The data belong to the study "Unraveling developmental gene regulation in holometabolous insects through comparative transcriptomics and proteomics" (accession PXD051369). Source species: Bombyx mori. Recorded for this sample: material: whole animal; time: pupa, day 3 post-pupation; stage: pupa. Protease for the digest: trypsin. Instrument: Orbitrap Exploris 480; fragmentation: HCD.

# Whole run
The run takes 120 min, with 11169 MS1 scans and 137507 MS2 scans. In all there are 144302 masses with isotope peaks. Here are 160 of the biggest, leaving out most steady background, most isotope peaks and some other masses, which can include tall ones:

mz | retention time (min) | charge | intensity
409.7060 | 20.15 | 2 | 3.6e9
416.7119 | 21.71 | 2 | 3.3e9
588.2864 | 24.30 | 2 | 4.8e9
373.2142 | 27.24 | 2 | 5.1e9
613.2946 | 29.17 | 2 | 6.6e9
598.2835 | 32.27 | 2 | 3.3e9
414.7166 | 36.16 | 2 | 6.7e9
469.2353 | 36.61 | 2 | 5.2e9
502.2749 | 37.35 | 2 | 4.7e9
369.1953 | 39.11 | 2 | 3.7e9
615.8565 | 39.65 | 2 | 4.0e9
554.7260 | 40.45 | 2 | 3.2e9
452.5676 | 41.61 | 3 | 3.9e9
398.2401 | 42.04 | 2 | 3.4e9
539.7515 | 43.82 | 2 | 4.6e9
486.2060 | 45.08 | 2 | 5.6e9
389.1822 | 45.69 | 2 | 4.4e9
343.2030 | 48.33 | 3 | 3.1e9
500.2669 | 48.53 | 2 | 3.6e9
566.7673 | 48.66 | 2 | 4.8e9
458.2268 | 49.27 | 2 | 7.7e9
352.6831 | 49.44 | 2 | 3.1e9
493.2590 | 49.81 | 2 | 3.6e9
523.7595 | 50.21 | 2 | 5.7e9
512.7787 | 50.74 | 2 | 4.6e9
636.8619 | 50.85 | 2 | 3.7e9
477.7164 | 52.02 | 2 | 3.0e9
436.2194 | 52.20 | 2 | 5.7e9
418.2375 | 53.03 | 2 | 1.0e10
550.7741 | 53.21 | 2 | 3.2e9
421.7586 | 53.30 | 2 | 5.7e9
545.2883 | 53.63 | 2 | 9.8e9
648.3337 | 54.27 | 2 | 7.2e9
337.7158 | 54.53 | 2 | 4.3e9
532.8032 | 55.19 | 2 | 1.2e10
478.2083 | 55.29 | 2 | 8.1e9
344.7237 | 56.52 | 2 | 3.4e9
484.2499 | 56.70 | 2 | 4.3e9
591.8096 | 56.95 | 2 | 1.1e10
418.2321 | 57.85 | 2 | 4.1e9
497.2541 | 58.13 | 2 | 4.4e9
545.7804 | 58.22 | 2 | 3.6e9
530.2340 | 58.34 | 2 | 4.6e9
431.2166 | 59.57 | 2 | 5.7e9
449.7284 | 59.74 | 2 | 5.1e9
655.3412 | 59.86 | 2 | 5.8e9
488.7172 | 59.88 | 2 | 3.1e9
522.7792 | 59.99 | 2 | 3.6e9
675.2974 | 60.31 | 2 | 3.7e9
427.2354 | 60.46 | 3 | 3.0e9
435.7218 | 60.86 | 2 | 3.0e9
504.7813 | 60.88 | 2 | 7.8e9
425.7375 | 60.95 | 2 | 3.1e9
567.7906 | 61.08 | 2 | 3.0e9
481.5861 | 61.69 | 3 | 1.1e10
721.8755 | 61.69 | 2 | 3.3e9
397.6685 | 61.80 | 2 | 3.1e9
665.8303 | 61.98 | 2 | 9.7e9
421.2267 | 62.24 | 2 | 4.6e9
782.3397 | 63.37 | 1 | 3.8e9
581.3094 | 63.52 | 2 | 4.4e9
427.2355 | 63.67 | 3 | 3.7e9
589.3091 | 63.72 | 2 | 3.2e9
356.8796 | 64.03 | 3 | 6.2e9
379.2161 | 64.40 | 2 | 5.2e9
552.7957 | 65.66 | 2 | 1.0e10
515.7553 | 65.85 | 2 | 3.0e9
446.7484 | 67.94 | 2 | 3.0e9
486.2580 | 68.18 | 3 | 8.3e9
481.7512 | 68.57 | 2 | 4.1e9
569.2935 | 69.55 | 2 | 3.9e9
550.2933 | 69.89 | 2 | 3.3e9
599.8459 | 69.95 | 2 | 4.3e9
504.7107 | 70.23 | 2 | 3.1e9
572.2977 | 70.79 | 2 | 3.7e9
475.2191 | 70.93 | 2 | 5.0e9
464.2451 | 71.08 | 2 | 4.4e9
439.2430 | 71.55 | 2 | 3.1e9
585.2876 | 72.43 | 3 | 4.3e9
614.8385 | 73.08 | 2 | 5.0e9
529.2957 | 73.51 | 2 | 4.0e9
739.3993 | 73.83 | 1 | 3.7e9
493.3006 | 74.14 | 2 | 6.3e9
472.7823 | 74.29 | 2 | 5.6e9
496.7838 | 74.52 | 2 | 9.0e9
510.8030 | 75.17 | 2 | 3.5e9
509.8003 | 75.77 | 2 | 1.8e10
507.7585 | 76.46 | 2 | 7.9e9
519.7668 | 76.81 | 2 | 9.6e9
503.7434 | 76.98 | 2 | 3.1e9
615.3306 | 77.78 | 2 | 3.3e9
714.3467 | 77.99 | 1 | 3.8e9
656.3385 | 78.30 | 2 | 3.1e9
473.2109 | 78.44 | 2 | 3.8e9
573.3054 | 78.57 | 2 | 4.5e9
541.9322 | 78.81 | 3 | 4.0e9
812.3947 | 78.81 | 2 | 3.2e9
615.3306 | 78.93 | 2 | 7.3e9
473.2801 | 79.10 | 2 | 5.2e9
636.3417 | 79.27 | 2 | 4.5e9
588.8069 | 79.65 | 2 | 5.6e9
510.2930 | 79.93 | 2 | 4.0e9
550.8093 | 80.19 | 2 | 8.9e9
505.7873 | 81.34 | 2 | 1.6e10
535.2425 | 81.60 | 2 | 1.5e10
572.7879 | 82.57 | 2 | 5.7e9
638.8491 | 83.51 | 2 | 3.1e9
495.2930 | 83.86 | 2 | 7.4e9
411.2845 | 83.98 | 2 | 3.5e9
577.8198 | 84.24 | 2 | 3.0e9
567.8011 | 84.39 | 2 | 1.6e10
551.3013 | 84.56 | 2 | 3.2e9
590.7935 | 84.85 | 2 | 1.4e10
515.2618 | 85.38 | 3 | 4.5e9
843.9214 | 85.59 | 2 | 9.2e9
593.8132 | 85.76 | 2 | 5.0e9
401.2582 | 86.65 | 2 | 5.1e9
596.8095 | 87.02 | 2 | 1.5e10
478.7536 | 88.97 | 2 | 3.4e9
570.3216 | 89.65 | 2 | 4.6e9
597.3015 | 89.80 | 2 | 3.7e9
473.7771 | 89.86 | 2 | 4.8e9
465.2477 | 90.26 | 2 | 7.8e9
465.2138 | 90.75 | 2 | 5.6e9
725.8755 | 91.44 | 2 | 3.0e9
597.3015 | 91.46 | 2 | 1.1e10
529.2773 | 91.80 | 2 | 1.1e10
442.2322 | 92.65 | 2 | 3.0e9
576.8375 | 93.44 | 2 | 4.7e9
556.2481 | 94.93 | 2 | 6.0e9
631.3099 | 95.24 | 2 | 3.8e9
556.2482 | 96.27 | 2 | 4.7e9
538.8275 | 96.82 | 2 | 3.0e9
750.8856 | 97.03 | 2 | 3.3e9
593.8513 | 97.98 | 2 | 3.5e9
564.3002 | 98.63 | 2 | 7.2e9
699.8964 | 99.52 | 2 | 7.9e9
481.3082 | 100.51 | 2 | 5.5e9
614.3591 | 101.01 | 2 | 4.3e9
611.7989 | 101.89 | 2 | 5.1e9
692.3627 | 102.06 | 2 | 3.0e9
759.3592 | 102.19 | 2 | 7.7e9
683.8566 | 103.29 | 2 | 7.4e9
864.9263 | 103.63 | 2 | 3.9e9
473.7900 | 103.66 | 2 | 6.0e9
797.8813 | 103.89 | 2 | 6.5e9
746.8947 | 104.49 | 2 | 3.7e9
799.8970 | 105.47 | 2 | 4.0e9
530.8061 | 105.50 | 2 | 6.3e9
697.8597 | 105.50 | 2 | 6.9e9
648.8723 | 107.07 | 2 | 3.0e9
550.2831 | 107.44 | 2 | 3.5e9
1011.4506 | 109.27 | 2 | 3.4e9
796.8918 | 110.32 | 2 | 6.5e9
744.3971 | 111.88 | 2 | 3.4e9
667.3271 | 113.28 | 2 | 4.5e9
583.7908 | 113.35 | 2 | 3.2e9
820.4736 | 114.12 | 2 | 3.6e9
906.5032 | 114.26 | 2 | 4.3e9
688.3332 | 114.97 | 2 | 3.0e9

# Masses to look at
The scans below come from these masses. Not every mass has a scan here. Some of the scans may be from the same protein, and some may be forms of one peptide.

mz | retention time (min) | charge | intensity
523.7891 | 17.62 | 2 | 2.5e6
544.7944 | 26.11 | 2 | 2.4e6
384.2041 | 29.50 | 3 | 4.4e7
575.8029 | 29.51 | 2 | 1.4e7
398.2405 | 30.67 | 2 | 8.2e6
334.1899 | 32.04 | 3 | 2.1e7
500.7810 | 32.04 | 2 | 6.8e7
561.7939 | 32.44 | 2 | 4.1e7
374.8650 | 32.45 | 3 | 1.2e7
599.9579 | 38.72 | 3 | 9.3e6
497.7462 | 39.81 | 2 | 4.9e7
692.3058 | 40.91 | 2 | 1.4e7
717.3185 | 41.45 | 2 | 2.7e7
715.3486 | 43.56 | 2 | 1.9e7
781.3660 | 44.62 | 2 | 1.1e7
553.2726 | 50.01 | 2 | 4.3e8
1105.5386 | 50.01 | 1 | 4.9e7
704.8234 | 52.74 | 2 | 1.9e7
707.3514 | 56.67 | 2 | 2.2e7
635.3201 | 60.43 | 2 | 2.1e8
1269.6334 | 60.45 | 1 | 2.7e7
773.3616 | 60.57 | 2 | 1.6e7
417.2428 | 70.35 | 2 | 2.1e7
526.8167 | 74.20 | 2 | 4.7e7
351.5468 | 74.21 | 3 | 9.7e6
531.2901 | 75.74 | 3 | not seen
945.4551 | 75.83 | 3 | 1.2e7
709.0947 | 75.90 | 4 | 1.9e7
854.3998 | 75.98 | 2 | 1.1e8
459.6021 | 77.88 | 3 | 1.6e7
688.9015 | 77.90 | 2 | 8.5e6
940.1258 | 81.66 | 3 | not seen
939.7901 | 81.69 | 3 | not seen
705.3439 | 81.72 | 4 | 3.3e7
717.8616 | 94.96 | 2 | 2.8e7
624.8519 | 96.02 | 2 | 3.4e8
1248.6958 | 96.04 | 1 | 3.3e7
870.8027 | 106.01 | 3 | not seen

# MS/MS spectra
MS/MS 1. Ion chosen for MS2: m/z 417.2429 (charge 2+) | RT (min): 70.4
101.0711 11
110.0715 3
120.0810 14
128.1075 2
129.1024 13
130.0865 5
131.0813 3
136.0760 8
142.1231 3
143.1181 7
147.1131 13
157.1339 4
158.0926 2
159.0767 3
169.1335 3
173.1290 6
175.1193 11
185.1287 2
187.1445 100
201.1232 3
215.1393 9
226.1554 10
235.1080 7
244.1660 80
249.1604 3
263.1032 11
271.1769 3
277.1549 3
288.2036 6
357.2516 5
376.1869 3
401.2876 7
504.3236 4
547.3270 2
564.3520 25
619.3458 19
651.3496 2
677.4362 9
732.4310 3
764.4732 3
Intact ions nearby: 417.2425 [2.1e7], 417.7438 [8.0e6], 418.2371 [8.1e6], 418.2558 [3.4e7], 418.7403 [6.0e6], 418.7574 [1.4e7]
Marked peaks:
y1 +K: 147.1131
y6: 619.3458
y7 +L: 732.4310
b2 +TL: 215.1393
y1-H2O: 129.1024
y1-NH3: 130.0865
a2: 187.1445
Candidate: TLANSLSK - speculative, 20% or TIKSQEK - speculative, 15%
More than one sequence is compatible with the scan.
Source protein: HECT-type E3 ubiquitin transferase (A0A8R2R041), if the peptide is right

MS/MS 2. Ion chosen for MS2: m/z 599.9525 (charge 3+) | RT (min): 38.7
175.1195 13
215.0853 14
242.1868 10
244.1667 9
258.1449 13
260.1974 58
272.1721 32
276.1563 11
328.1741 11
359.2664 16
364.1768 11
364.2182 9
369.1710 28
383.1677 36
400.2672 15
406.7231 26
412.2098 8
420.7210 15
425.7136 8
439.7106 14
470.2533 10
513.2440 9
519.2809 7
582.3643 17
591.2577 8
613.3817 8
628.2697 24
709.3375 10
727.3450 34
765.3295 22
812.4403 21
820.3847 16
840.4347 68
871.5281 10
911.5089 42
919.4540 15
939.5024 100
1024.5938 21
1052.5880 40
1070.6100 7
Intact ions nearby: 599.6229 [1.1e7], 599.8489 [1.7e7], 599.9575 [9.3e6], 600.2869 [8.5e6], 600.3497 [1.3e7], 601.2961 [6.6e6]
Marked peaks:
y2 +EK: 276.1563
y4 +KD: 519.2809
y6 +WD: 820.3847
y7 +V: 919.4540
b5: 513.2440
b6 +D: 628.2697
b7 +H: 765.3295
b7++: 383.1677
b8++ +L: 439.7106
y2-H2O: 258.1449
Candidate: SRPGDDHLVWDKDEK via the M+1 peak - good, 90%
Source protein: SUMO-activating enzyme subunit (A0A8R1WL23)

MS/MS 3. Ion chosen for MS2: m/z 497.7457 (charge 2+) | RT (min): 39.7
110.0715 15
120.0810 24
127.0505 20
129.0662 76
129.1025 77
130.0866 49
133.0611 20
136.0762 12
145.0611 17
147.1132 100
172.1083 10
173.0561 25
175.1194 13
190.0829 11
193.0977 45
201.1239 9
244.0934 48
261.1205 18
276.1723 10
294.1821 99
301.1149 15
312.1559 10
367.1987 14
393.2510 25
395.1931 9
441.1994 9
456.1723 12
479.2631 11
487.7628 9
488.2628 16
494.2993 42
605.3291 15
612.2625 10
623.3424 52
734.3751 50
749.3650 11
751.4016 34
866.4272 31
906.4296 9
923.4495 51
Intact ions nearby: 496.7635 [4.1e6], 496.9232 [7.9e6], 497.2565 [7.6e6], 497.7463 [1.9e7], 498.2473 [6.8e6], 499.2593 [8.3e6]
Marked peaks:
y1 +K: 147.1132
y2 +F: 294.1821
y3 +V: 393.2510
y4 +T: 494.2993
y5 +E: 623.3424
y6 +Q: 751.4016
y7 +D: 866.4272
y8 +G: 923.4495
b2 +AG: 129.0662
b3 +D: 244.0934
y1-H2O: 129.1025
y1-NH3: 130.0866
y2-H2O: 276.1723
y5-H2O: 605.3291
y6-NH3: 734.3751
y6-H2O++: 367.1987
y8-NH3: 906.4296
int GD-CO: 145.0611
int GD: 173.0561
int TV: 201.1239
int GDQ: 301.1149
imm. F: 120.0810
Candidate: AGDQETVFK - firm, 99%
Source protein: Lamin Dm0 (101743323, A0A8R1WPW6)

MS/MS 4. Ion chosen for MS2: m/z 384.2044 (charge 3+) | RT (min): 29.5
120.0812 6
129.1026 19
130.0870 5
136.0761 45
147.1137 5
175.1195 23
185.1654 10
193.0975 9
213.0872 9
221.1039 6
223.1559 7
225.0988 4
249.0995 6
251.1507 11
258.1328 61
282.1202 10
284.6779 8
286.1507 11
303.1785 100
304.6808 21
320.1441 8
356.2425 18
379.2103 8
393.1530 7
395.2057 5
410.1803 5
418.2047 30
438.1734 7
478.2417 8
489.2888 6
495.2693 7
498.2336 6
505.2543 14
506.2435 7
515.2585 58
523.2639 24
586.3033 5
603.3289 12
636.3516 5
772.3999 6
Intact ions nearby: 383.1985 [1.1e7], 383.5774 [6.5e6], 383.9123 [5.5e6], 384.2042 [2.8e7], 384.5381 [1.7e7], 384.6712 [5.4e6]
Marked peaks:
y1 +R: 175.1195
y2 +Q: 303.1785
y3 +D: 418.2047
y4 +P: 515.2585
y4++: 258.1328
y7 +SGL: 772.3999
b3 +IQH: 379.2103
b5 +SG: 523.2639
b6 +L: 636.3516
y2-NH3: 286.1507
y4-NH3: 498.2336
b5-H2O: 505.2543
a5: 495.2693
int PD: 213.0872
int HS: 225.0988
int HSG: 282.1202
int HSGL: 395.2057
int QHSG: 410.1803
Candidate: IQHSGLPDQR - firm, 99%
Source protein: SUMO-activating enzyme subunit (A0A8R1WL23)

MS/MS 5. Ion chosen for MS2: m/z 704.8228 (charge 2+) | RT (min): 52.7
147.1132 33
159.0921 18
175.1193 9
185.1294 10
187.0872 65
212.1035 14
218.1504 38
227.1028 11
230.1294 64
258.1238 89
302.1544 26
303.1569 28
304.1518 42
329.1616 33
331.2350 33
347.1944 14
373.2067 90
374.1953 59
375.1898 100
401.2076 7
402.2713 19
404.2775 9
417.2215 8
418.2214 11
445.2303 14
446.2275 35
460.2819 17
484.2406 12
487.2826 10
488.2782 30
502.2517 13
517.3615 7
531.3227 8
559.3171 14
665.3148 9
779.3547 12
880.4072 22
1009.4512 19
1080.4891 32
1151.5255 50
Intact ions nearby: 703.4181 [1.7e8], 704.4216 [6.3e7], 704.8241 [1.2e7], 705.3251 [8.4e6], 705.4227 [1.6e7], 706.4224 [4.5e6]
Marked peaks:
y1 +K: 147.1132
y3 +PE: 373.2067
y4 +E: 502.2517
y5 +Y: 665.3148
y6 +N: 779.3547
y7 +T: 880.4072
y8 +E: 1009.4512
y9 +A: 1080.4891
y10 +A: 1151.5255
b2 +AW: 258.1238
b3 +A: 329.1616
y4-H2O: 484.2406
a2: 230.1294
int EP: 227.1028
imm. W: 159.0921
Candidate: AWAAETNYEPEK - firm, 99%
Source protein: SUMO-activating enzyme subunit (A0A8R1WL23)

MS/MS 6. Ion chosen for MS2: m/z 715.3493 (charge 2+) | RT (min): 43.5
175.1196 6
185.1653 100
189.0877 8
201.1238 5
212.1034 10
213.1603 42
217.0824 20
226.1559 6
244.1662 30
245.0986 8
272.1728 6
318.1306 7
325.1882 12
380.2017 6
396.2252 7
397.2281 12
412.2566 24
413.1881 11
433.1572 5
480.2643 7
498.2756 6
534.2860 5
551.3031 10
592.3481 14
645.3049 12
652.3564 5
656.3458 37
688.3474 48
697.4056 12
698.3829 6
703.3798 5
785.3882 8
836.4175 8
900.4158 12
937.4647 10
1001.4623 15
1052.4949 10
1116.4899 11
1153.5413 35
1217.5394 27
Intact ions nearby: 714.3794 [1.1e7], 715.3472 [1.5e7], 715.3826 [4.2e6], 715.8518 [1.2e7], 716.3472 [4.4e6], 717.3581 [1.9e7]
Marked peaks:
y2 +PK: 244.1662
y4 +PA: 412.2566
y6 +PM[Oxidation]: 656.3458
y7 +E: 785.3882
y8 +D: 900.4158
y9 +T: 1001.4623
y10 +D: 1116.4899
y11 +T: 1217.5394
b2 +LV: 213.1603
b6: 645.3049
y2-H2O: 226.1559
y6-CH4SO: 592.3481
y8-CH4SO: 836.4175
y9-CH4SO: 937.4647
y10-CH4SO: 1052.4949
y11-CH4SO: 1153.5413
a2: 185.1653
int TD-CO: 189.0877
int VT: 201.1238
int TD: 217.0824
int TDT: 318.1306
int PM[Oxidation]PA: 413.1881
int TDTD: 433.1572
Candidate: LVTDTDEPM[Oxidation]PAPK - firm, 99%
Source protein: SUMO-activating enzyme subunit (A0A8R1WL23)

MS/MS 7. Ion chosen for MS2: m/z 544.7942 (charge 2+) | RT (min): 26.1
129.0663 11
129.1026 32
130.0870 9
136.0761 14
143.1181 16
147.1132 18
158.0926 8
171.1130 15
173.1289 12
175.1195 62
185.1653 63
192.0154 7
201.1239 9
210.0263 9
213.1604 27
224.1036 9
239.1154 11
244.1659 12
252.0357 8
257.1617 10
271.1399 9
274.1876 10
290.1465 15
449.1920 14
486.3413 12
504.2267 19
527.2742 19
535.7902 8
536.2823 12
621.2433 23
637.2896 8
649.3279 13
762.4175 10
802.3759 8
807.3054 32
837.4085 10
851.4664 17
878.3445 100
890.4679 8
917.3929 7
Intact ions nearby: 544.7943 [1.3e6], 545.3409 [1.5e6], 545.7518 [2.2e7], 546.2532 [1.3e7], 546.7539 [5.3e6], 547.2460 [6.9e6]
Marked peaks:
y1 +R: 175.1195
y6: 649.3279
y7 +I: 762.4175
y8 +Q: 890.4679
y1-NH3: 158.0926
parent-H2O++: 535.7902
parent-NH3++: 536.2823
Candidate: [Acetyl]-RQISTSAQR - good, 85%
Source protein: Lamin Dm0 (101743323, A0A8R1WPW6)

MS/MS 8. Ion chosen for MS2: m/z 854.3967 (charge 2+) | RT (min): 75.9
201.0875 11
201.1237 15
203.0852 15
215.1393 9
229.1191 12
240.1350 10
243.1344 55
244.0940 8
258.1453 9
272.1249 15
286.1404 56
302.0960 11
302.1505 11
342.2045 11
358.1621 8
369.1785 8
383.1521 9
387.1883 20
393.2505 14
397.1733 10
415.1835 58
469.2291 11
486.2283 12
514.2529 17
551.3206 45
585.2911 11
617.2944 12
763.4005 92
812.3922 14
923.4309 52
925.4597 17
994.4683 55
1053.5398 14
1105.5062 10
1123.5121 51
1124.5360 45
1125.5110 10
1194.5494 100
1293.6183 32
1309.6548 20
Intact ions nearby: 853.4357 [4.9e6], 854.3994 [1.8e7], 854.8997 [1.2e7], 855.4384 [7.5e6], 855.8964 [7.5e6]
Marked peaks:
y3 +FVK: 393.2505
y5 +GT: 551.3206
y7 +PD: 763.4005
y8 +C[Carbamidomethyl]: 923.4309
y9 +A: 994.4683
y10 +E: 1123.5121
y11 +A: 1194.5494
y12 +V: 1293.6183
b3 +GDL: 286.1404
b4 +E: 415.1835
b5 +V: 514.2529
b6 +A: 585.2911
y10-H2O: 1105.5062
b4-H2O: 397.1733
a3: 258.1453
a4: 387.1883
int AE: 201.0875
int DL-CO: 201.1237
int LE-CO: 215.1393
int DL: 229.1191
int LE: 243.1344
int AEA: 272.1249
int LEV: 342.2045
int DLE: 358.1621
int PDGTFV: 617.2944
Candidate: GDLEVAEAC[Carbamidomethyl]PDGTFVK - firm, 99%
Source protein: Lamin Dm0 (101743323, A0A8R1WPW6)

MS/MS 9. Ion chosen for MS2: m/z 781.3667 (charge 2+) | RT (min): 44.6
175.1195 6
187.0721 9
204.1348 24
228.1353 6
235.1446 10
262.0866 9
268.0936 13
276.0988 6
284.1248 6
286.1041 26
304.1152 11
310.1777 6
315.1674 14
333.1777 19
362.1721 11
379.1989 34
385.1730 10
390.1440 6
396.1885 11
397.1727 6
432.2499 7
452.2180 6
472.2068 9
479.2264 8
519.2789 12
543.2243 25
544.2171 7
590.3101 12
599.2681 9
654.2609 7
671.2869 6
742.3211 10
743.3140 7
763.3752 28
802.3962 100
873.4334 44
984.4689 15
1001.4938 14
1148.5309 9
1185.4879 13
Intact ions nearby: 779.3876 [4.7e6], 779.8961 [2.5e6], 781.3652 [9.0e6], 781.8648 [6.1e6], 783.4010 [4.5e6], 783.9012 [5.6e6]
Marked peaks:
y2 +GK: 204.1348
y3 +E: 333.1777
y4 +V: 432.2499
y5 +S: 519.2789
y6 +A: 590.3101
y8 +PD: 802.3962
y9 +A: 873.4334
y10 +Q: 1001.4938
y11 +M[Oxidation]: 1148.5309
b2 +EG: 187.0721
y3-H2O: 315.1674
y10-NH3: 984.4689
b4-H2O: 396.1885
b4-NH3: 397.1727
b5-H2O: 543.2243
b6-H2O: 671.2869
b7-H2O: 742.3211
int LN: 228.1353
int NM[Oxidation]: 262.0866
int APD: 284.1248
int NM[Oxidation]Q: 390.1440
int PDASVE: 599.2681
Candidate: EGLNM[Oxidation]QAPDASVEGK - firm, 99%
Source protein: SUMO-activating enzyme subunit (A0A8R1WL23)

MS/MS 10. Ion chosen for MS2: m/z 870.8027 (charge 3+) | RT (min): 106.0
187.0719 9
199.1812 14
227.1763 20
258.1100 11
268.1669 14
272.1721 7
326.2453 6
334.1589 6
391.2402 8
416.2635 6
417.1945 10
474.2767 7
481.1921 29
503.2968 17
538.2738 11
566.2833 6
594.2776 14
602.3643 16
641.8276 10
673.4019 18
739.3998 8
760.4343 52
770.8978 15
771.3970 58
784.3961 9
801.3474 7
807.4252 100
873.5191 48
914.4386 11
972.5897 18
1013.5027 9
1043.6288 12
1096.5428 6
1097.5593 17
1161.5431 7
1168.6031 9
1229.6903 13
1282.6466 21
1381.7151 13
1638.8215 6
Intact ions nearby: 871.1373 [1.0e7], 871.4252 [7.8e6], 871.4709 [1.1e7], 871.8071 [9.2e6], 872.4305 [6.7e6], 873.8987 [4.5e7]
Marked peaks:
y3 +LQR: 416.2635
y4 +S: 503.2968
y5 +V: 602.3643
y6 +A: 673.4019
y7 +S: 760.4343
y8 +L: 873.5191
y9 +V: 972.5897
y10 +A: 1043.6288
y12 +GE: 1229.6903
b2 +IL: 227.1763
b3 +V: 326.2453
b9: 1097.5593
b10 +A: 1168.6031
b12 +GG: 1282.6466
b12++: 641.8276
b13 +V: 1381.7151
b15++ +GE: 784.3961
b16 +A: 1638.8215
a2: 199.1812
int GE: 187.0719
int GEA: 258.1100
Candidate: ILVVEDHYQAGGVGEAVLSAVSLQR - fair, 75%

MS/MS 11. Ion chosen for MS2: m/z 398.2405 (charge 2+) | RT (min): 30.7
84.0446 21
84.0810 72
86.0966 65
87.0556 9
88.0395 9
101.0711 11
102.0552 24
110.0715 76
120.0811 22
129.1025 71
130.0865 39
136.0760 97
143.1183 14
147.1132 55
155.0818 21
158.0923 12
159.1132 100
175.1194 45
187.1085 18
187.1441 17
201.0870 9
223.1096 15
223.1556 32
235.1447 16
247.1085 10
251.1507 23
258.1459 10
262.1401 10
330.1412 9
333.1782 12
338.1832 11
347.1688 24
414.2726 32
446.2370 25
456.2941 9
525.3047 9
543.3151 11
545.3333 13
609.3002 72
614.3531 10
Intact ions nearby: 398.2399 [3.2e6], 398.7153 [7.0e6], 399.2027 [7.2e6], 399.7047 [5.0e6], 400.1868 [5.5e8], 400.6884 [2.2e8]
Marked peaks:
y1 +K: 147.1132
y2 +D: 262.1401
y3 +A: 333.1782
y5 +LV: 545.3333
b2 +HI: 251.1507
y1-H2O: 129.1025
y1-NH3: 130.0865
a2: 223.1556
imm. K-NH3: 84.0810
imm. L/I: 86.0966
imm. D: 88.0395
imm. H: 110.0715
Candidate: HILVADK - good, 90% or LHVIADK - speculative, 10%
More than one sequence is compatible with the scan.
Source protein: tRNA (guanine-N(7)-)-methyltransferase non-catalytic subunit wuho (101742388, A0A8R1WLZ2)

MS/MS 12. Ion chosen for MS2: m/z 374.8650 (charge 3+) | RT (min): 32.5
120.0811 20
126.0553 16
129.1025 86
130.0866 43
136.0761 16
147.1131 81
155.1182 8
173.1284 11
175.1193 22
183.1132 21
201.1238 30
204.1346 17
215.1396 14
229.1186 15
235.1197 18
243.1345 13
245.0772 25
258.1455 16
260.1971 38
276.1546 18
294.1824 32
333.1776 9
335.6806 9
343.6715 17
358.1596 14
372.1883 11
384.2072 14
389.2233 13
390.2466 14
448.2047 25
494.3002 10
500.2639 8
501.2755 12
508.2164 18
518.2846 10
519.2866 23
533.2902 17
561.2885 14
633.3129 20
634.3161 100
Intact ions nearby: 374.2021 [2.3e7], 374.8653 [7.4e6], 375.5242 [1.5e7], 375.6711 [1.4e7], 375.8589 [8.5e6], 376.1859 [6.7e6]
Compared with scan 3, this peptide measures about 128.10 Da heavier. Recurring here: that scan's y1, y2 and y4. Moved by the same mass: scan 3's b3 to 372.1883 (b4 here).
Marked peaks:
y1 +K: 147.1131
y2 +F: 294.1824
y4 +TV: 494.3002
b4: 372.1883
y1-H2O: 129.1025
y1-NH3: 130.0866
b2-NH3: 183.1132
b3-H2O++: 120.0811
Candidate: KAGDQETVFK - good, 85%
Source protein: Lamin Dm0 (101743323, A0A8R1WPW6)

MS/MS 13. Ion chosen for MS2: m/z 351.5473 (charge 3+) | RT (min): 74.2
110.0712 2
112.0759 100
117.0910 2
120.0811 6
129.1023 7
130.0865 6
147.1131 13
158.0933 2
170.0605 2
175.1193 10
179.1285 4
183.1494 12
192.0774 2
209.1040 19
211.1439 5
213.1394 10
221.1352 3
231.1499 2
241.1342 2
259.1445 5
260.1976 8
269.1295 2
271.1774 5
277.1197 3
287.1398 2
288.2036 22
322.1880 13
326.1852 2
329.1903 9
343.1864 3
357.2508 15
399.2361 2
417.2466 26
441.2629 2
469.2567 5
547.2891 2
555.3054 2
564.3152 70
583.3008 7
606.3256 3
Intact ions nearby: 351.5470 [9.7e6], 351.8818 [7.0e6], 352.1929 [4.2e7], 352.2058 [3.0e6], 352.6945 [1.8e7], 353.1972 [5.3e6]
Marked peaks:
y1 +K: 147.1131
y2 +L: 260.1976
y3 +P: 357.2508
y3++: 179.1285
b2 +AH: 209.1040
b3 +I: 322.1880
b4 +F: 469.2567
b5 +N: 583.3008
y1-H2O: 129.1023
y1-NH3: 130.0865
a4: 441.2629
a5: 555.3054
imm. H: 110.0712
imm. F: 120.0811
Candidate: AHIFNIPLK - firm, 99%
Source protein: SUMO-activating enzyme subunit (A0A8R1WL23)

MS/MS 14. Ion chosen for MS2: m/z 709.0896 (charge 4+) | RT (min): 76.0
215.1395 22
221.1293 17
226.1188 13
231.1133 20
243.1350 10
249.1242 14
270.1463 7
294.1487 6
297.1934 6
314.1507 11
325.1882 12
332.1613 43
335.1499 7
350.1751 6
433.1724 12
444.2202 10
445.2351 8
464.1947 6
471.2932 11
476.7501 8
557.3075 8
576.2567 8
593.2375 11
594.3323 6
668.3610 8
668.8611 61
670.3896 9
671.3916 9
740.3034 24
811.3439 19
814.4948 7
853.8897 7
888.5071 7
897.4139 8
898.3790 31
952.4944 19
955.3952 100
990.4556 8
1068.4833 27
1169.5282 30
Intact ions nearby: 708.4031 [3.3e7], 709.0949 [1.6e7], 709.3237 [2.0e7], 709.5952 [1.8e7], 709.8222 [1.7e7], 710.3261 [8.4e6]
Marked peaks:
y2 +M[Oxidation]K: 294.1487
y8: 952.4944
y8++: 476.7501
y16++: 853.8897
y17++ +S: 897.4139
y18++ +W: 990.4556
b2 +LE: 243.1350
a2: 215.1395
Candidate: LEPGAVSTVWSADTGASHDPPHDIVM[Oxidation]K - tentative, 60%
Source protein: Lamin Dm0 (101743323, A0A8R1WPW6), if the peptide is right
Probable second peptide in the scan: FTTLGSAFEEC[Carbamidomethyl]R/2 at m/z 709.33, with b2 249.1242, y2 335.1499, y3 464.1947, y4 593.2375, y5 740.3034, y6 811.3439, y7 898.3790, y8 955.3952, y9 1068.4833, y10 1169.5282

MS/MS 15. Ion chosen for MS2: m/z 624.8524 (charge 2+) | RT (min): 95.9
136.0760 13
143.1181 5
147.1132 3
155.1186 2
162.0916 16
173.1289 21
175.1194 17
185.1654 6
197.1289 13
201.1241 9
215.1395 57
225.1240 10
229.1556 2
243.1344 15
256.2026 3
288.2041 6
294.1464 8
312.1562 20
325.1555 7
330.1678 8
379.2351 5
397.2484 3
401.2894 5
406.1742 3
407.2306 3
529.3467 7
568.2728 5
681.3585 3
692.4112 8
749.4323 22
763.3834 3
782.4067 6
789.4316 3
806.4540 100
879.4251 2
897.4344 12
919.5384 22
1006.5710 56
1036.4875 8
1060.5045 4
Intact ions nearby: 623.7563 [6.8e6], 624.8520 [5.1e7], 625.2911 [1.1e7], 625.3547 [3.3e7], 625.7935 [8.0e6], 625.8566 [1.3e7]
Marked peaks:
y1 +R: 175.1194
y2 +L: 288.2041
y3 +I: 401.2894
y4 +Q: 529.3467
y5 +Y: 692.4112
y6 +G: 749.4323
y7 +G: 806.4540
y8 +L: 919.5384
y9 +S: 1006.5710
b2 +EL: 243.1344
b3 +S: 330.1678
y7-NH3: 789.4316
b2-H2O: 225.1240
b3-H2O: 312.1562
a2: 215.1395
int LS-CO: 173.1289
int LS: 201.1241
int GGYQ: 406.1742
imm. Y: 136.0760
Candidate: ELSLGGYQILR - firm, 99%
Source protein: Lamin Dm0 (101743323, A0A8R1WPW6)

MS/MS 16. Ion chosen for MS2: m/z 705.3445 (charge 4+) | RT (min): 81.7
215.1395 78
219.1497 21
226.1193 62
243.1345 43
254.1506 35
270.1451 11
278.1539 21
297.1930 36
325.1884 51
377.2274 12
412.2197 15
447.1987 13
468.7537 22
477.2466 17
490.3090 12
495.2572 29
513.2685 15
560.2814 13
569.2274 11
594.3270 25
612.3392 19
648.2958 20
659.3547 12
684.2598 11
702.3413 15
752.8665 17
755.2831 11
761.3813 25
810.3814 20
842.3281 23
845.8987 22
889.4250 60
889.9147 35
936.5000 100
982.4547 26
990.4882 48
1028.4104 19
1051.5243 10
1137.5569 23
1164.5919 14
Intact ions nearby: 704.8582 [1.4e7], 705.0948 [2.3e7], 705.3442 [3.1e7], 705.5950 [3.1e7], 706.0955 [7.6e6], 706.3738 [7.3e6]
Marked peaks:
y2 +MK: 278.1539
y4 +IV: 490.3090
y8: 936.5000
y8++: 468.7537
y9 +D: 1051.5243
y13++: 702.3413
y14++ +T: 752.8665
y15++ +D: 810.3814
y16++ +A: 845.8987
y18++ +WS: 982.4547
b2 +LE: 243.1345
a2: 215.1395
int PGA: 226.1193
int PGAV: 325.1884
int PGAVS: 412.2197
int HDPP: 447.1987
int PGAVST: 513.2685
int PPHDI: 560.2814
int PPHDIV: 659.3547
Candidate: LEPGAVSTVWSADTGASHDPPHDIVMK via the M+1 peak - good, 90%
Source protein: Lamin Dm0 (101743323, A0A8R1WPW6)

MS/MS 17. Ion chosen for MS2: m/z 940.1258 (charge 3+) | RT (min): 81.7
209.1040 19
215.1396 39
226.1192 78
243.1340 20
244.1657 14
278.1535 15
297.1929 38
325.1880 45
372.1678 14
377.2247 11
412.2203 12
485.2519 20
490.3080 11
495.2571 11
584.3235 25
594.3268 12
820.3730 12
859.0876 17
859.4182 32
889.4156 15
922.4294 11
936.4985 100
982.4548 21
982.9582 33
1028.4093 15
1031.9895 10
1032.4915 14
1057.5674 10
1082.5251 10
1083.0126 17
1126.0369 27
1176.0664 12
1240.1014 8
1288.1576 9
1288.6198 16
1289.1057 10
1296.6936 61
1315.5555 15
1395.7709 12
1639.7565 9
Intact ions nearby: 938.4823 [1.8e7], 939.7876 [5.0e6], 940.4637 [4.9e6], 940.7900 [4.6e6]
Marked peaks:
y2 +MK: 278.1535
y3 +V: 377.2247
y4 +I: 490.3080
y8: 936.4985
y17++: 889.4156
y18++ +W: 982.4548
y19++ +V: 1031.9895
y20++ +T: 1082.5251
y21++ +S: 1126.0369
y25+++: 859.0876
b2 +LE: 243.1340
a2: 215.1396
int PGA: 226.1192
int PGAV: 325.1880
int PGAVS: 412.2203
y25+++ isotope: 859.4182
y18++ isotope: 982.9582
y19++ isotope: 1032.4915
Candidate: LEPGAVSTVWSADTGASHDPPHDIVMK via the M+1 peak - good, 90%
Source protein: Lamin Dm0 (101743323, A0A8R1WPW6)

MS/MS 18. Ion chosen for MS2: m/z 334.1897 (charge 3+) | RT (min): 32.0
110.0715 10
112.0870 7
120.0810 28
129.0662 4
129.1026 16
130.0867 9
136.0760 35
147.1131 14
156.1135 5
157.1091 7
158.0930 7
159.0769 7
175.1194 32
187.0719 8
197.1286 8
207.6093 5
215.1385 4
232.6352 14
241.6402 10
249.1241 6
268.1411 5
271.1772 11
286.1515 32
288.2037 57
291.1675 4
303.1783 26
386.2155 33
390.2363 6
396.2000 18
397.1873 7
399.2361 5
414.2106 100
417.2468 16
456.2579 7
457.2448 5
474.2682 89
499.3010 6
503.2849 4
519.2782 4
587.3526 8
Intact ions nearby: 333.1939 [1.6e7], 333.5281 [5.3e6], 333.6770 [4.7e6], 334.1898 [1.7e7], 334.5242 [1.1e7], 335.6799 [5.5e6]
Marked peaks:
y1 +R: 175.1194
y2 +I: 288.2037
y3 +E: 417.2468
y4 +G: 474.2682
y5 +I: 587.3526
b2 +RE: 286.1515
b3 +Q: 414.2106
b3++: 207.6093
y1-H2O: 157.1091
y1-NH3: 158.0930
y2-NH3: 271.1772
y3-H2O: 399.2361
y4-H2O: 456.2579
y4-NH3: 457.2448
b2-H2O: 268.1411
b3-H2O: 396.2000
b3-NH3: 397.1873
a3: 386.2155
int GE-CO: 159.0769
int GE: 187.0719
imm. R-NH3: 112.0870
Candidate: REQIGEIR - firm, 99%
Source protein: Lamin Dm0 (101743323, A0A8R1WPW6)

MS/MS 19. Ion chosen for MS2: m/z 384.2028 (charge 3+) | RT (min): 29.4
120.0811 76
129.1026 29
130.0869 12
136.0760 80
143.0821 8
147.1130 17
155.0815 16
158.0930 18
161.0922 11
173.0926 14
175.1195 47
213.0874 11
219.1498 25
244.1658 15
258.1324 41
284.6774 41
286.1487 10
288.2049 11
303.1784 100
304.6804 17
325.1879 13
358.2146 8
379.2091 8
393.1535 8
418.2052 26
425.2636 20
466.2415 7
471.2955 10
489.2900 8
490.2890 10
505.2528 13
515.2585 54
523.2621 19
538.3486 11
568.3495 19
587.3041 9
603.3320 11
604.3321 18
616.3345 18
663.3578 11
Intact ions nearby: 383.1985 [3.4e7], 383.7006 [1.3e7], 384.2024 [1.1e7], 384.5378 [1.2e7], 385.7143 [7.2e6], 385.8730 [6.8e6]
The same precursor as scan 4 and at about the same time. The peaks in common include scan 4's b3, b5, y1, y2, y3, y4 and y4++.
Marked peaks:
y1 +R: 175.1195
y2 +Q: 303.1784
y3 +D: 418.2052
y4 +P: 515.2585
y4++: 258.1324
b3 +IQH: 379.2091
b4 +S: 466.2415
b5 +G: 523.2621
y1-NH3: 158.0930
y2-NH3: 286.1487
b5-H2O: 505.2528
Candidate: IQHSGLPDQR - firm, 99%
Source protein: SUMO-activating enzyme subunit (A0A8R1WL23)

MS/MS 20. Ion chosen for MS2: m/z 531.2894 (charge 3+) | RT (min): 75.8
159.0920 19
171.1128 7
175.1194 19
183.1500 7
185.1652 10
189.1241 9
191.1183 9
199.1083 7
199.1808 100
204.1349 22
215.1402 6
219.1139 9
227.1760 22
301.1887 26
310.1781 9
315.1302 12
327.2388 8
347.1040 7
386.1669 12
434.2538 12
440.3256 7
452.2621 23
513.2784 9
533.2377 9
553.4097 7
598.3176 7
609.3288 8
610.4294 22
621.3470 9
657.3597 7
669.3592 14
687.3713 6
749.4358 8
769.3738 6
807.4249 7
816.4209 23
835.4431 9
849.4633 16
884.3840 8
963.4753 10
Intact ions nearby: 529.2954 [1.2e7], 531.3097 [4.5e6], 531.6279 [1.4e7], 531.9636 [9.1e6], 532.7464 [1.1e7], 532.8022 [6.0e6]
Marked peaks:
y2 +GK: 204.1349
y3 +P: 301.1887
y6 +ENL: 657.3597
b4: 452.2621
b7 +PLS: 749.4358
y9-H2O++: 513.2784
b4-H2O: 434.2538
imm. W: 159.0920
Candidate: RPPTPLSWENLPGK - fair, 80%
Source protein: SUMO-activating enzyme subunit (A0A8R1WL23), if the peptide is right

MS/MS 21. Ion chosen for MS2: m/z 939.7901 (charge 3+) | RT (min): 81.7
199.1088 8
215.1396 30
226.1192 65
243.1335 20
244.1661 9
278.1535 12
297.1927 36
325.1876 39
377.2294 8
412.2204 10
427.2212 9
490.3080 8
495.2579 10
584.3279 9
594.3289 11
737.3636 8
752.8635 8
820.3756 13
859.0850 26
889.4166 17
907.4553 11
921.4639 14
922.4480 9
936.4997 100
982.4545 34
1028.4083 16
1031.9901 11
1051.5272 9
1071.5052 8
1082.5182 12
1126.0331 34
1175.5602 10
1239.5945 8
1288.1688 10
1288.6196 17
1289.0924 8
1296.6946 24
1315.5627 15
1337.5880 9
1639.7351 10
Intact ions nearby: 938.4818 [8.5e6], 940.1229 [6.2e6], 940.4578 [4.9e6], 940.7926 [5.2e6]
Marked peaks:
y2 +MK: 278.1535
y4 +IV: 490.3080
y8: 936.4997
y9 +D: 1051.5272
y14++: 752.8635
y17++ +SAD: 889.4166
y18++ +W: 982.4545
y19++ +V: 1031.9901
y20++ +T: 1082.5182
y21++ +S: 1126.0331
y22++ +V: 1175.5602
y24++ +GA: 1239.5945
y25+++ +P: 859.0850
b2 +LE: 243.1335
a2: 215.1396
int PGA: 226.1192
int PGAV: 325.1876
int PGAVS: 412.2204
Candidate: LEPGAVSTVWSADTGASHDPPHDIVMK - firm, 99%
Source protein: Lamin Dm0 (101743323, A0A8R1WPW6)

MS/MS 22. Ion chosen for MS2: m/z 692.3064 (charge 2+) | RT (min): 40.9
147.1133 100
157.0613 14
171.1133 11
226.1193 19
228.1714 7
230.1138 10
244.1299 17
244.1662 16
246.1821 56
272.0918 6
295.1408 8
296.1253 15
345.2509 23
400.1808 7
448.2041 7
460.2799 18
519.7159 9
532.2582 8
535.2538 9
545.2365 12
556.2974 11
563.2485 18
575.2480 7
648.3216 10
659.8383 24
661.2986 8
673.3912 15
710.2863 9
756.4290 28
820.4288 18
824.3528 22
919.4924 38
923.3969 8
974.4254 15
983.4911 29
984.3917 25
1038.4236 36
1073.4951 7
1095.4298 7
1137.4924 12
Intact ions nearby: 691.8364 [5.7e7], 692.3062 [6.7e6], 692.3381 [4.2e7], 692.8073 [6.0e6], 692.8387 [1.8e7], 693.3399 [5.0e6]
Marked peaks:
y1 +K: 147.1133
y2 +P: 244.1662
y4 +C[Carbamidomethyl]Q: 532.2582
y5 +E: 661.2986
y7 +C[Carbamidomethyl]Y: 984.3917
b2 +GL: 171.1133
y8-NH3: 1095.4298
Candidate: GLTQC[Carbamidomethyl]YEC[Carbamidomethyl]QPK - firm, 99%
Source protein: SUMO-activating enzyme subunit (A0A8R1WL23)

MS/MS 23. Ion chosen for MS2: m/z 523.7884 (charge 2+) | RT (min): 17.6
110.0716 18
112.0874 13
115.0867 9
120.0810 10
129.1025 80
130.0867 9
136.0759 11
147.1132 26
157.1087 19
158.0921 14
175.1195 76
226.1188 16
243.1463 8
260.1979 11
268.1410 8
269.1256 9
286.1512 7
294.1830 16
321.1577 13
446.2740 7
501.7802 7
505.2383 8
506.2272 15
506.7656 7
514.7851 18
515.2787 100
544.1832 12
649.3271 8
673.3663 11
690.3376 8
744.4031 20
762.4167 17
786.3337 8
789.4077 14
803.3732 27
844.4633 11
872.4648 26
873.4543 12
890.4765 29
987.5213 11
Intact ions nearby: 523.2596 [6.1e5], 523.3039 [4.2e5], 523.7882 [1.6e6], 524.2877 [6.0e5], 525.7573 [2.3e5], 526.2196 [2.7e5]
Against scan 7, this peptide measures about 42.01 Da lighter. Shared peaks include scan 7's y1, y6, y7 and y8.
Marked peaks:
y1 +R: 175.1195
y6: 649.3271
y7 +I: 762.4167
y8 +Q: 890.4765
b4++: 243.1463
b6 +TS: 673.3663
b7 +A: 744.4031
b8 +Q: 872.4648
y1-H2O: 157.1087
y1-NH3: 158.0921
y2-NH3: 286.1512
y8-NH3: 873.4543
b2-NH3: 268.1410
a8: 844.4633
parent-H2O++: 514.7851
parent-NH3++: 515.2787
imm. R-NH3: 112.0874
Candidate: RQISTSAQR - firm, 99%
Source protein: Lamin Dm0 (101743323, A0A8R1WPW6)

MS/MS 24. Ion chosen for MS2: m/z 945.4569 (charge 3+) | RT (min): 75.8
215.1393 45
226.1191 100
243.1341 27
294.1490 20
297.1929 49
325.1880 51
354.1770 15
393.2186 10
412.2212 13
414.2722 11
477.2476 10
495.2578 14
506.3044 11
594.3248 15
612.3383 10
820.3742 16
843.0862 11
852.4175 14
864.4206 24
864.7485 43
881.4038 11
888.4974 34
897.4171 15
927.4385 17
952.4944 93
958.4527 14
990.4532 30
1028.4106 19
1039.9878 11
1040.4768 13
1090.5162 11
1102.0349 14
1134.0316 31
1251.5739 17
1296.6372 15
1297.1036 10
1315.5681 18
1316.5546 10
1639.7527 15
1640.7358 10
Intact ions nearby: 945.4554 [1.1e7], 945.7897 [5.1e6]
Marked peaks:
y2 +M[Oxidation]K: 294.1490
y3 +V: 393.2186
y4 +I: 506.3044
y8: 952.4944
y17++: 897.4171
y18++ +W: 990.4532
y19++ +V: 1039.9878
y20++ +T: 1090.5162
y21++ +S: 1134.0316
y25+++: 864.4206
b2 +LE: 243.1341
y8-CH4SO: 888.4974
y18-CH4SO++: 958.4527
y21-CH4SO++: 1102.0349
a2: 215.1393
int PGA: 226.1191
int PGAV: 325.1880
int PGAVS: 412.2212
y25+++ isotope: 864.7485
Candidate: LEPGAVSTVWSADTGASHDPPHDIVM[Oxidation]K via the M+1 peak - good, 90%
Source protein: Lamin Dm0 (101743323, A0A8R1WPW6)

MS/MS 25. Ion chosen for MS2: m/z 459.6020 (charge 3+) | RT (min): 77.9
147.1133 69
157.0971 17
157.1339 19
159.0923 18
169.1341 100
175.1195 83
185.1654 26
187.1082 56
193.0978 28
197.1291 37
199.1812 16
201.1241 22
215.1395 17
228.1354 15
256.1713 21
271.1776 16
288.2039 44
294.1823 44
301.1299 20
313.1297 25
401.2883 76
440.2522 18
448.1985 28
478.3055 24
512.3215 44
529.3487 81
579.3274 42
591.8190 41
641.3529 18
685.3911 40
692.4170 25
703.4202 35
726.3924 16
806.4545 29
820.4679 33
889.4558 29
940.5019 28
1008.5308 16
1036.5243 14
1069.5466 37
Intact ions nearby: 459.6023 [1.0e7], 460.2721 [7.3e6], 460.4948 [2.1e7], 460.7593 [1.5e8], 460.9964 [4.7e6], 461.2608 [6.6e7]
Compared with scan 15, the neutral mass is about 128.09 Da heavier. Recurring here: scan 15's y1, y2, y3, y4, y5 and y7.
Marked peaks:
y1 +R: 175.1195
y2 +L: 288.2039
y3 +I: 401.2883
y4 +Q: 529.3487
y5 +Y: 692.4170
y7 +GG: 806.4545
b7: 685.3911
y2-NH3: 271.1776
y4-NH3: 512.3215
b4-H2O: 440.2522
int LGG: 228.1354
Candidate: KELSLGGYQILR - firm, 99%
Source protein: Lamin Dm0 (101743323, A0A8R1WPW6)

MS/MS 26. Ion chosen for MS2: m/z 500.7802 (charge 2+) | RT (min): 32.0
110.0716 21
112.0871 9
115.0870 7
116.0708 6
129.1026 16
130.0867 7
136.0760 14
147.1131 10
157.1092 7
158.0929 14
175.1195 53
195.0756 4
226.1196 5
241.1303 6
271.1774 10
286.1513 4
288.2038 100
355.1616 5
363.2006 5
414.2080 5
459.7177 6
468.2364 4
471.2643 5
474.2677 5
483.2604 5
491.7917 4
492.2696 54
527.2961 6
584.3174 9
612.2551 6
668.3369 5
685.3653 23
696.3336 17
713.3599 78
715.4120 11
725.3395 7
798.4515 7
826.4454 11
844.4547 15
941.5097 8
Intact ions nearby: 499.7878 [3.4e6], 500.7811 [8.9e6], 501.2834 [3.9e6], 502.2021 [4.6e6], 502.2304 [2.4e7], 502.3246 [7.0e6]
Same neutral mass as scan 18, at another charge and at about the same time. Shared peaks include scan 18's b2, b3, y1, y2 and y4.
Marked peaks:
y1 +R: 175.1195
y2 +I: 288.2038
y4 +GE: 474.2677
y6 +QI: 715.4120
y7 +E: 844.4547
b2 +RE: 286.1513
b3 +Q: 414.2080
b4 +I: 527.2961
b5 +G: 584.3174
b6 +E: 713.3599
b7 +I: 826.4454
y1-H2O: 157.1092
y1-NH3: 158.0929
y2-NH3: 271.1774
b6-NH3: 696.3336
a6: 685.3653
a7: 798.4515
parent-NH3++: 492.2696
imm. R-NH3: 112.0871
Candidate: REQIGEIR - firm, 99%
Source protein: Lamin Dm0 (101743323, A0A8R1WPW6)

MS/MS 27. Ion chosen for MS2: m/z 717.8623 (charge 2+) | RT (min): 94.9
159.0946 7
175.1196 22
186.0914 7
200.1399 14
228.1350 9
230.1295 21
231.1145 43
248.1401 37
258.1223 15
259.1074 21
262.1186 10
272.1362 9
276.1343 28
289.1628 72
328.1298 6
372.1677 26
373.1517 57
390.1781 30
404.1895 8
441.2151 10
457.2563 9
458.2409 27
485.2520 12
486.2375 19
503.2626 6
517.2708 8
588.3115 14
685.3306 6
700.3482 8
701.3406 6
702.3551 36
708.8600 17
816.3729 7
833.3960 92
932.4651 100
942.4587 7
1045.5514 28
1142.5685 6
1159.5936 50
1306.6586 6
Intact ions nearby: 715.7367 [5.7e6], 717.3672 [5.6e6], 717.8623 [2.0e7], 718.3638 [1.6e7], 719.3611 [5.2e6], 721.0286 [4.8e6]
Marked peaks:
y1 +R: 175.1196
y2 +N: 289.1628
y3 +D: 404.1895
y4 +L: 517.2708
y5 +A: 588.3115
y6 +N: 702.3551
y7 +M: 833.3960
y8 +V: 932.4651
y9 +I: 1045.5514
y10 +N: 1159.5936
y11 +F: 1306.6586
b2 +QF: 276.1343
b3 +N: 390.1781
b4 +I: 503.2626
y2-NH3: 272.1362
y6-NH3: 685.3306
y7-NH3: 816.3729
y10-NH3: 1142.5685
b2-H2O: 258.1223
b2-NH3: 259.1074
b3-H2O: 372.1677
b3-NH3: 373.1517
b4-H2O: 485.2520
b4-NH3: 486.2375
a2: 248.1401
parent-H2O++: 708.8600
int NI-CO: 200.1399
int NI: 228.1350
int VM: 231.1145
int FN: 262.1186
int NIVM: 458.2409
Candidate: QFNIVMNALDNR - firm, 99%
Source protein: SUMO-activating enzyme subunit (A0A8R1WL23)

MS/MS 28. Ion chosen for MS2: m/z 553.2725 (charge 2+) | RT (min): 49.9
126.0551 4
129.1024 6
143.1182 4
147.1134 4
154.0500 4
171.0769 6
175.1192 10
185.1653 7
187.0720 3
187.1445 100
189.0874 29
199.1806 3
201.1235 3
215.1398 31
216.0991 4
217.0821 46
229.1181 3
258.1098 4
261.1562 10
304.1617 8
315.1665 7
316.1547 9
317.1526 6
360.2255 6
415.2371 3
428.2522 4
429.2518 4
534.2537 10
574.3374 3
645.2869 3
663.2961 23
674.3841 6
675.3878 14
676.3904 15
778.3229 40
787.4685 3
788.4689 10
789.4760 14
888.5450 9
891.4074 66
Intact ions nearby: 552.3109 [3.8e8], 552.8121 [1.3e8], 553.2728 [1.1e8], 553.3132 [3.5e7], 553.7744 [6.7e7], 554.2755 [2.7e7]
Marked peaks:
y1 +R: 175.1192
y2 +E: 304.1617
y4 +TE: 534.2537
y5 +E: 663.2961
y6 +D: 778.3229
y7 +L: 891.4074
b2 +TL: 215.1398
y5-H2O: 645.2869
a2: 187.1445
int LD-CO: 201.1235
int LD: 229.1181
Candidate: TLLDETEER - firm, 99%
Source protein: Lamin Dm0 (101743323, A0A8R1WPW6)

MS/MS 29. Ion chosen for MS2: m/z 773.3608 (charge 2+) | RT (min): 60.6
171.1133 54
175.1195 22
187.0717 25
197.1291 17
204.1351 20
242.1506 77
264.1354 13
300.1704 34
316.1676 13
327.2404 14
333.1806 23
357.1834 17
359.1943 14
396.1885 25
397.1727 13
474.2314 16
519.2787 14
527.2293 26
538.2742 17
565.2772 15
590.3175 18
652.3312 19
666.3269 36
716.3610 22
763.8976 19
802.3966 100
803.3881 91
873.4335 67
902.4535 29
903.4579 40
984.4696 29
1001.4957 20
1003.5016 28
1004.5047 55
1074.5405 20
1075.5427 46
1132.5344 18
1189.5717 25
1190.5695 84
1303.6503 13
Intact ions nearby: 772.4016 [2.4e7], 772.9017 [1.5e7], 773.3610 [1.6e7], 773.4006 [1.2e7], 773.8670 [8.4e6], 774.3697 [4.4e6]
Compared with scan 9, the neutral mass is about 16.01 Da lighter. Shared peaks include that scan's b2, y2, y3, y5, y6, y8, y9 and y10. Moved by the same mass: scan 9's y11 to 1132.5344.
Marked peaks:
y2 +GK: 204.1351
y3 +E: 333.1806
y5 +SV: 519.2787
y6 +A: 590.3175
y8 +PD: 802.3966
y9 +A: 873.4335
y10 +Q: 1001.4957
y11 +M: 1132.5344
b2 +EG: 187.0717
y10-NH3: 984.4696
b4-H2O: 396.1885
b4-NH3: 397.1727
b5-H2O: 527.2293
Candidate: EGLNMQAPDASVEGK - good, 90%
Source protein: SUMO-activating enzyme subunit (A0A8R1WL23)
Probable second peptide in the scan: LGALDATVHTTMASR/2 at m/z 772.40, with b2 171.1133, y1 175.1195, b3 242.1506, y5 565.2772, y6 666.3269, y7 803.3881, y8 902.4535, y9 1003.5016, y10 1074.5405, y11 1189.5717

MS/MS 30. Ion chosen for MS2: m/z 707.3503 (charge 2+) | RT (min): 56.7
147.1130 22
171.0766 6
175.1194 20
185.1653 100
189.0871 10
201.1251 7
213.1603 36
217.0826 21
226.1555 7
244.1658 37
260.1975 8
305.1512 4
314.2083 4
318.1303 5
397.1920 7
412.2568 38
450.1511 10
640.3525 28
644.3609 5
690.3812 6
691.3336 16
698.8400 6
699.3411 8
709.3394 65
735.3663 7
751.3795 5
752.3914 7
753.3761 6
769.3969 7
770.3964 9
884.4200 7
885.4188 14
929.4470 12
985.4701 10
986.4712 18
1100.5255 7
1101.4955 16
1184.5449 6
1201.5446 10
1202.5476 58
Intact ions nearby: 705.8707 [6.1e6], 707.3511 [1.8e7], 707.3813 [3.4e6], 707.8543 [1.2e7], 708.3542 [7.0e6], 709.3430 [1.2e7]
Compared with scan 6, this peptide measures about 16.00 Da lighter. Recurring here: that scan's b2, y2 and y4. Shifted by that mass: scan 6's y6 to 640.3525, y7 to 769.3969, y8 to 884.4200, y9 to 985.4701, y11 to 1201.5446.
Marked peaks:
y1 +K: 147.1130
y2 +P: 244.1658
y4 +PA: 412.2568
y6 +PM: 640.3525
y7 +E: 769.3969
y8 +D: 884.4200
y9 +T: 985.4701
y11 +TD: 1201.5446
b2 +LV: 213.1603
b3 +T: 314.2083
y2-H2O: 226.1555
y7-H2O: 751.3795
a2: 185.1653
parent-NH3++: 698.8400
int TD-CO: 189.0871
int VT: 201.1251
int TD: 217.0826
int TDT: 318.1303
int PMPA: 397.1920
parent-NH3++ isotope: 699.3411
Candidate: LVTDTDEPMPAPK - firm, 99%
Source protein: SUMO-activating enzyme subunit (A0A8R1WL23)

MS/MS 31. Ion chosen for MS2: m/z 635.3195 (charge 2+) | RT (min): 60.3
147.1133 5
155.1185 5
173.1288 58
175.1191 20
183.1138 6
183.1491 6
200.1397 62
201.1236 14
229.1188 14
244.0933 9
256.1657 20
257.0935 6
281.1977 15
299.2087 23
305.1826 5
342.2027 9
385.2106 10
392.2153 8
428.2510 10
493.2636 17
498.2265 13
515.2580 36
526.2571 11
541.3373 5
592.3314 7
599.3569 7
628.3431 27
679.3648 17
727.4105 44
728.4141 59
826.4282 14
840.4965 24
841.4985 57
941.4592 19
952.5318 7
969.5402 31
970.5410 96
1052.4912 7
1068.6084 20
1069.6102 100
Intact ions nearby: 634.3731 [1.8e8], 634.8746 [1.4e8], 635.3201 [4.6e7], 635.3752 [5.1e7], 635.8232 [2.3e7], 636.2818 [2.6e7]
Marked peaks:
y1 +K: 147.1133
y3 +SA: 305.1826
y4 +S: 392.2153
y5 +T: 493.2636
y6 +V: 592.3314
y7 +S: 679.3648
y8 +F: 826.4282
y9 +D: 941.4592
b2 +SL: 201.1236
b10: 1052.4912
y10-H2O++: 526.2571
b2-H2O: 183.1138
a2: 173.1288
Candidate: SLQDFSVTSSAK - firm, 99%
Source protein: Lamin Dm0 (101743323, A0A8R1WPW6)
Probable second peptide in the scan: AKVEIVLPNER/2 at m/z 634.37, with y1 175.1191, b2 200.1397, b3 299.2087, b4 428.2510, y4 515.2580, b5 541.3373, y5 628.3431, y6 727.4105, y7 840.4965, y8 969.5402, y9 1068.6084

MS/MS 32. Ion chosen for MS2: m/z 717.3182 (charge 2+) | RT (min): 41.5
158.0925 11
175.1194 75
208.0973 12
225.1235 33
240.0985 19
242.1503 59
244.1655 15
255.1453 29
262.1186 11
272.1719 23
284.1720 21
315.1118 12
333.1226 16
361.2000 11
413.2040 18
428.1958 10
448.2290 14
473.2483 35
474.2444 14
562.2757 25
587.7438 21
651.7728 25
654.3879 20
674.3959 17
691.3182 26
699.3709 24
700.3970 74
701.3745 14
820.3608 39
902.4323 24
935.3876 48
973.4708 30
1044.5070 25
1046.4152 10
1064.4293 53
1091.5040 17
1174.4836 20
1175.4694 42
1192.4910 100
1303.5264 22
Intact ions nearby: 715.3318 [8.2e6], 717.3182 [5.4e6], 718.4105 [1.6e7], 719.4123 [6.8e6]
Marked peaks:
y1 +R: 175.1194
y2 +W: 361.2000
y3 +S: 448.2290
y4 +N: 562.2757
y5 +E: 691.3182
y6 +E: 820.3608
y7 +D: 935.3876
y8 +E: 1064.4293
y9 +Q: 1192.4910
b2 +LQ: 242.1503
y1-NH3: 158.0925
y8-H2O: 1046.4152
y9-H2O: 1174.4836
y9-NH3: 1175.4694
y9-H2O++: 587.7438
y10-NH3: 1303.5264
y10-H2O++: 651.7728
b2-NH3: 225.1235
Candidate: LQQEDEENSWR - firm, 99%
Source protein: SUMO-activating enzyme subunit (A0A8R1WL23)

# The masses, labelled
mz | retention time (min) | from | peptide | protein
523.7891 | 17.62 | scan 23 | RQISTSAQR | Lamin Dm0 (A0A8R1WPW6)
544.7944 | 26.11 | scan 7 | [Acetyl]-RQISTSAQR | Lamin Dm0 (A0A8R1WPW6)
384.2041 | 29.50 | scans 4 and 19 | IQHSGLPDQR | SUMO-activating enzyme subunit (A0A8R1WL23)
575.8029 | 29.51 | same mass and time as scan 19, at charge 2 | IQHSGLPDQR | SUMO-activating enzyme subunit (A0A8R1WL23)
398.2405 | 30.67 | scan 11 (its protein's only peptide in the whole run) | HILVADK | tRNA (guanine-N(7)-)-methyltransferase non-catalytic subunit wuho (A0A8R1WLZ2) (rests on one peptide)
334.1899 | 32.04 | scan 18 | REQIGEIR | Lamin Dm0 (A0A8R1WPW6)
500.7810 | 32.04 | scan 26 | REQIGEIR | Lamin Dm0 (A0A8R1WPW6)
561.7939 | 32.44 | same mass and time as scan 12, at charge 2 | KAGDQETVFK | Lamin Dm0 (A0A8R1WPW6)
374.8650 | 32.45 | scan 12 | KAGDQETVFK | Lamin Dm0 (A0A8R1WPW6)
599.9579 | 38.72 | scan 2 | SRPGDDHLVWDKDEK via the M+1 peak | SUMO-activating enzyme subunit (A0A8R1WL23)
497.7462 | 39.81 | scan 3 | AGDQETVFK | Lamin Dm0 (A0A8R1WPW6)
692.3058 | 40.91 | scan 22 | GLTQC[Carbamidomethyl]YEC[Carbamidomethyl]QPK | SUMO-activating enzyme subunit (A0A8R1WL23)
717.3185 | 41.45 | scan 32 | LQQEDEENSWR | SUMO-activating enzyme subunit (A0A8R1WL23)
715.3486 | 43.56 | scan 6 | LVTDTDEPM[Oxidation]PAPK | SUMO-activating enzyme subunit (A0A8R1WL23)
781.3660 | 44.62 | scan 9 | EGLNM[Oxidation]QAPDASVEGK | SUMO-activating enzyme subunit (A0A8R1WL23)
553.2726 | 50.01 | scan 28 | TLLDETEER | Lamin Dm0 (A0A8R1WPW6)
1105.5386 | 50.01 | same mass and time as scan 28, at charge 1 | TLLDETEER | Lamin Dm0 (A0A8R1WPW6)
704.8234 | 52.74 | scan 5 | AWAAETNYEPEK | SUMO-activating enzyme subunit (A0A8R1WL23)
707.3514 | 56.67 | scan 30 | LVTDTDEPMPAPK | SUMO-activating enzyme subunit (A0A8R1WL23)
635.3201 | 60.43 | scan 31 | SLQDFSVTSSAK | Lamin Dm0 (A0A8R1WPW6)
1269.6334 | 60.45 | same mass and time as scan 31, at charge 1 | SLQDFSVTSSAK | Lamin Dm0 (A0A8R1WPW6)
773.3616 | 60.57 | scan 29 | EGLNMQAPDASVEGK | SUMO-activating enzyme subunit (A0A8R1WL23)
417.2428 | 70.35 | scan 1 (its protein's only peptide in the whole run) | TLANSLSK (only a guess) | HECT-type E3 ubiquitin transferase (A0A8R2R041), if the peptide is right (rests on one peptide)
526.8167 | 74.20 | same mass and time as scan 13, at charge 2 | AHIFNIPLK | SUMO-activating enzyme subunit (A0A8R1WL23)
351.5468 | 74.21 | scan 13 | AHIFNIPLK | SUMO-activating enzyme subunit (A0A8R1WL23)
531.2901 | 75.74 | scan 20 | RPPTPLSWENLPGK (uncertain) | SUMO-activating enzyme subunit (A0A8R1WL23), if the peptide is right
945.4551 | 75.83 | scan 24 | LEPGAVSTVWSADTGASHDPPHDIVM[Oxidation]K via the M+1 peak | Lamin Dm0 (A0A8R1WPW6)
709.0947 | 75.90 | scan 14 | LEPGAVSTVWSADTGASHDPPHDIVM[Oxidation]K (uncertain) | Lamin Dm0 (A0A8R1WPW6), if the peptide is right
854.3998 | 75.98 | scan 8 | GDLEVAEAC[Carbamidomethyl]PDGTFVK | Lamin Dm0 (A0A8R1WPW6)
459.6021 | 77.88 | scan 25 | KELSLGGYQILR | Lamin Dm0 (A0A8R1WPW6)
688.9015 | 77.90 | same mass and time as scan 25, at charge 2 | KELSLGGYQILR | Lamin Dm0 (A0A8R1WPW6)
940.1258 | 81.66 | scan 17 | LEPGAVSTVWSADTGASHDPPHDIVMK via the M+1 peak | Lamin Dm0 (A0A8R1WPW6)
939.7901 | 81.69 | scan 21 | LEPGAVSTVWSADTGASHDPPHDIVMK | Lamin Dm0 (A0A8R1WPW6)
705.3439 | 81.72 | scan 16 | LEPGAVSTVWSADTGASHDPPHDIVMK via the M+1 peak | Lamin Dm0 (A0A8R1WPW6)
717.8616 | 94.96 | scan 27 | QFNIVMNALDNR | SUMO-activating enzyme subunit (A0A8R1WL23)
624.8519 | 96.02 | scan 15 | ELSLGGYQILR | Lamin Dm0 (A0A8R1WPW6)
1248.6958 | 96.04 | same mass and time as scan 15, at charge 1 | ELSLGGYQILR | Lamin Dm0 (A0A8R1WPW6)
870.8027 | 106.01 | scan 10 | ILVVEDHYQAGGVGEAVLSAVSLQR (uncertain) | -

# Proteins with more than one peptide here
- Scans 2, 4, 5, 6, 9, 13, 19, 22, 27, 29, 30 and 32: 9 peptides of SUMO-activating enzyme subunit (A0A8R1WL23). These scans cover residues 110-121, 156-166, 243-254, 296-305, 329-343, 357-365, 465-479 and 525-548 of its 608 residues. Scan 20 may belong here too.
- Scans 3, 7, 8, 12, 15, 16, 17, 18, 21, 23, 24, 25, 26, 28 and 31: 10 peptides of Lamin Dm0 (101743323, A0A8R1WPW6). These scans cover residues 458-494, 501-522, 529-555, 585-593 and 604-611 of its 620 residues. Scan 14 may belong here too.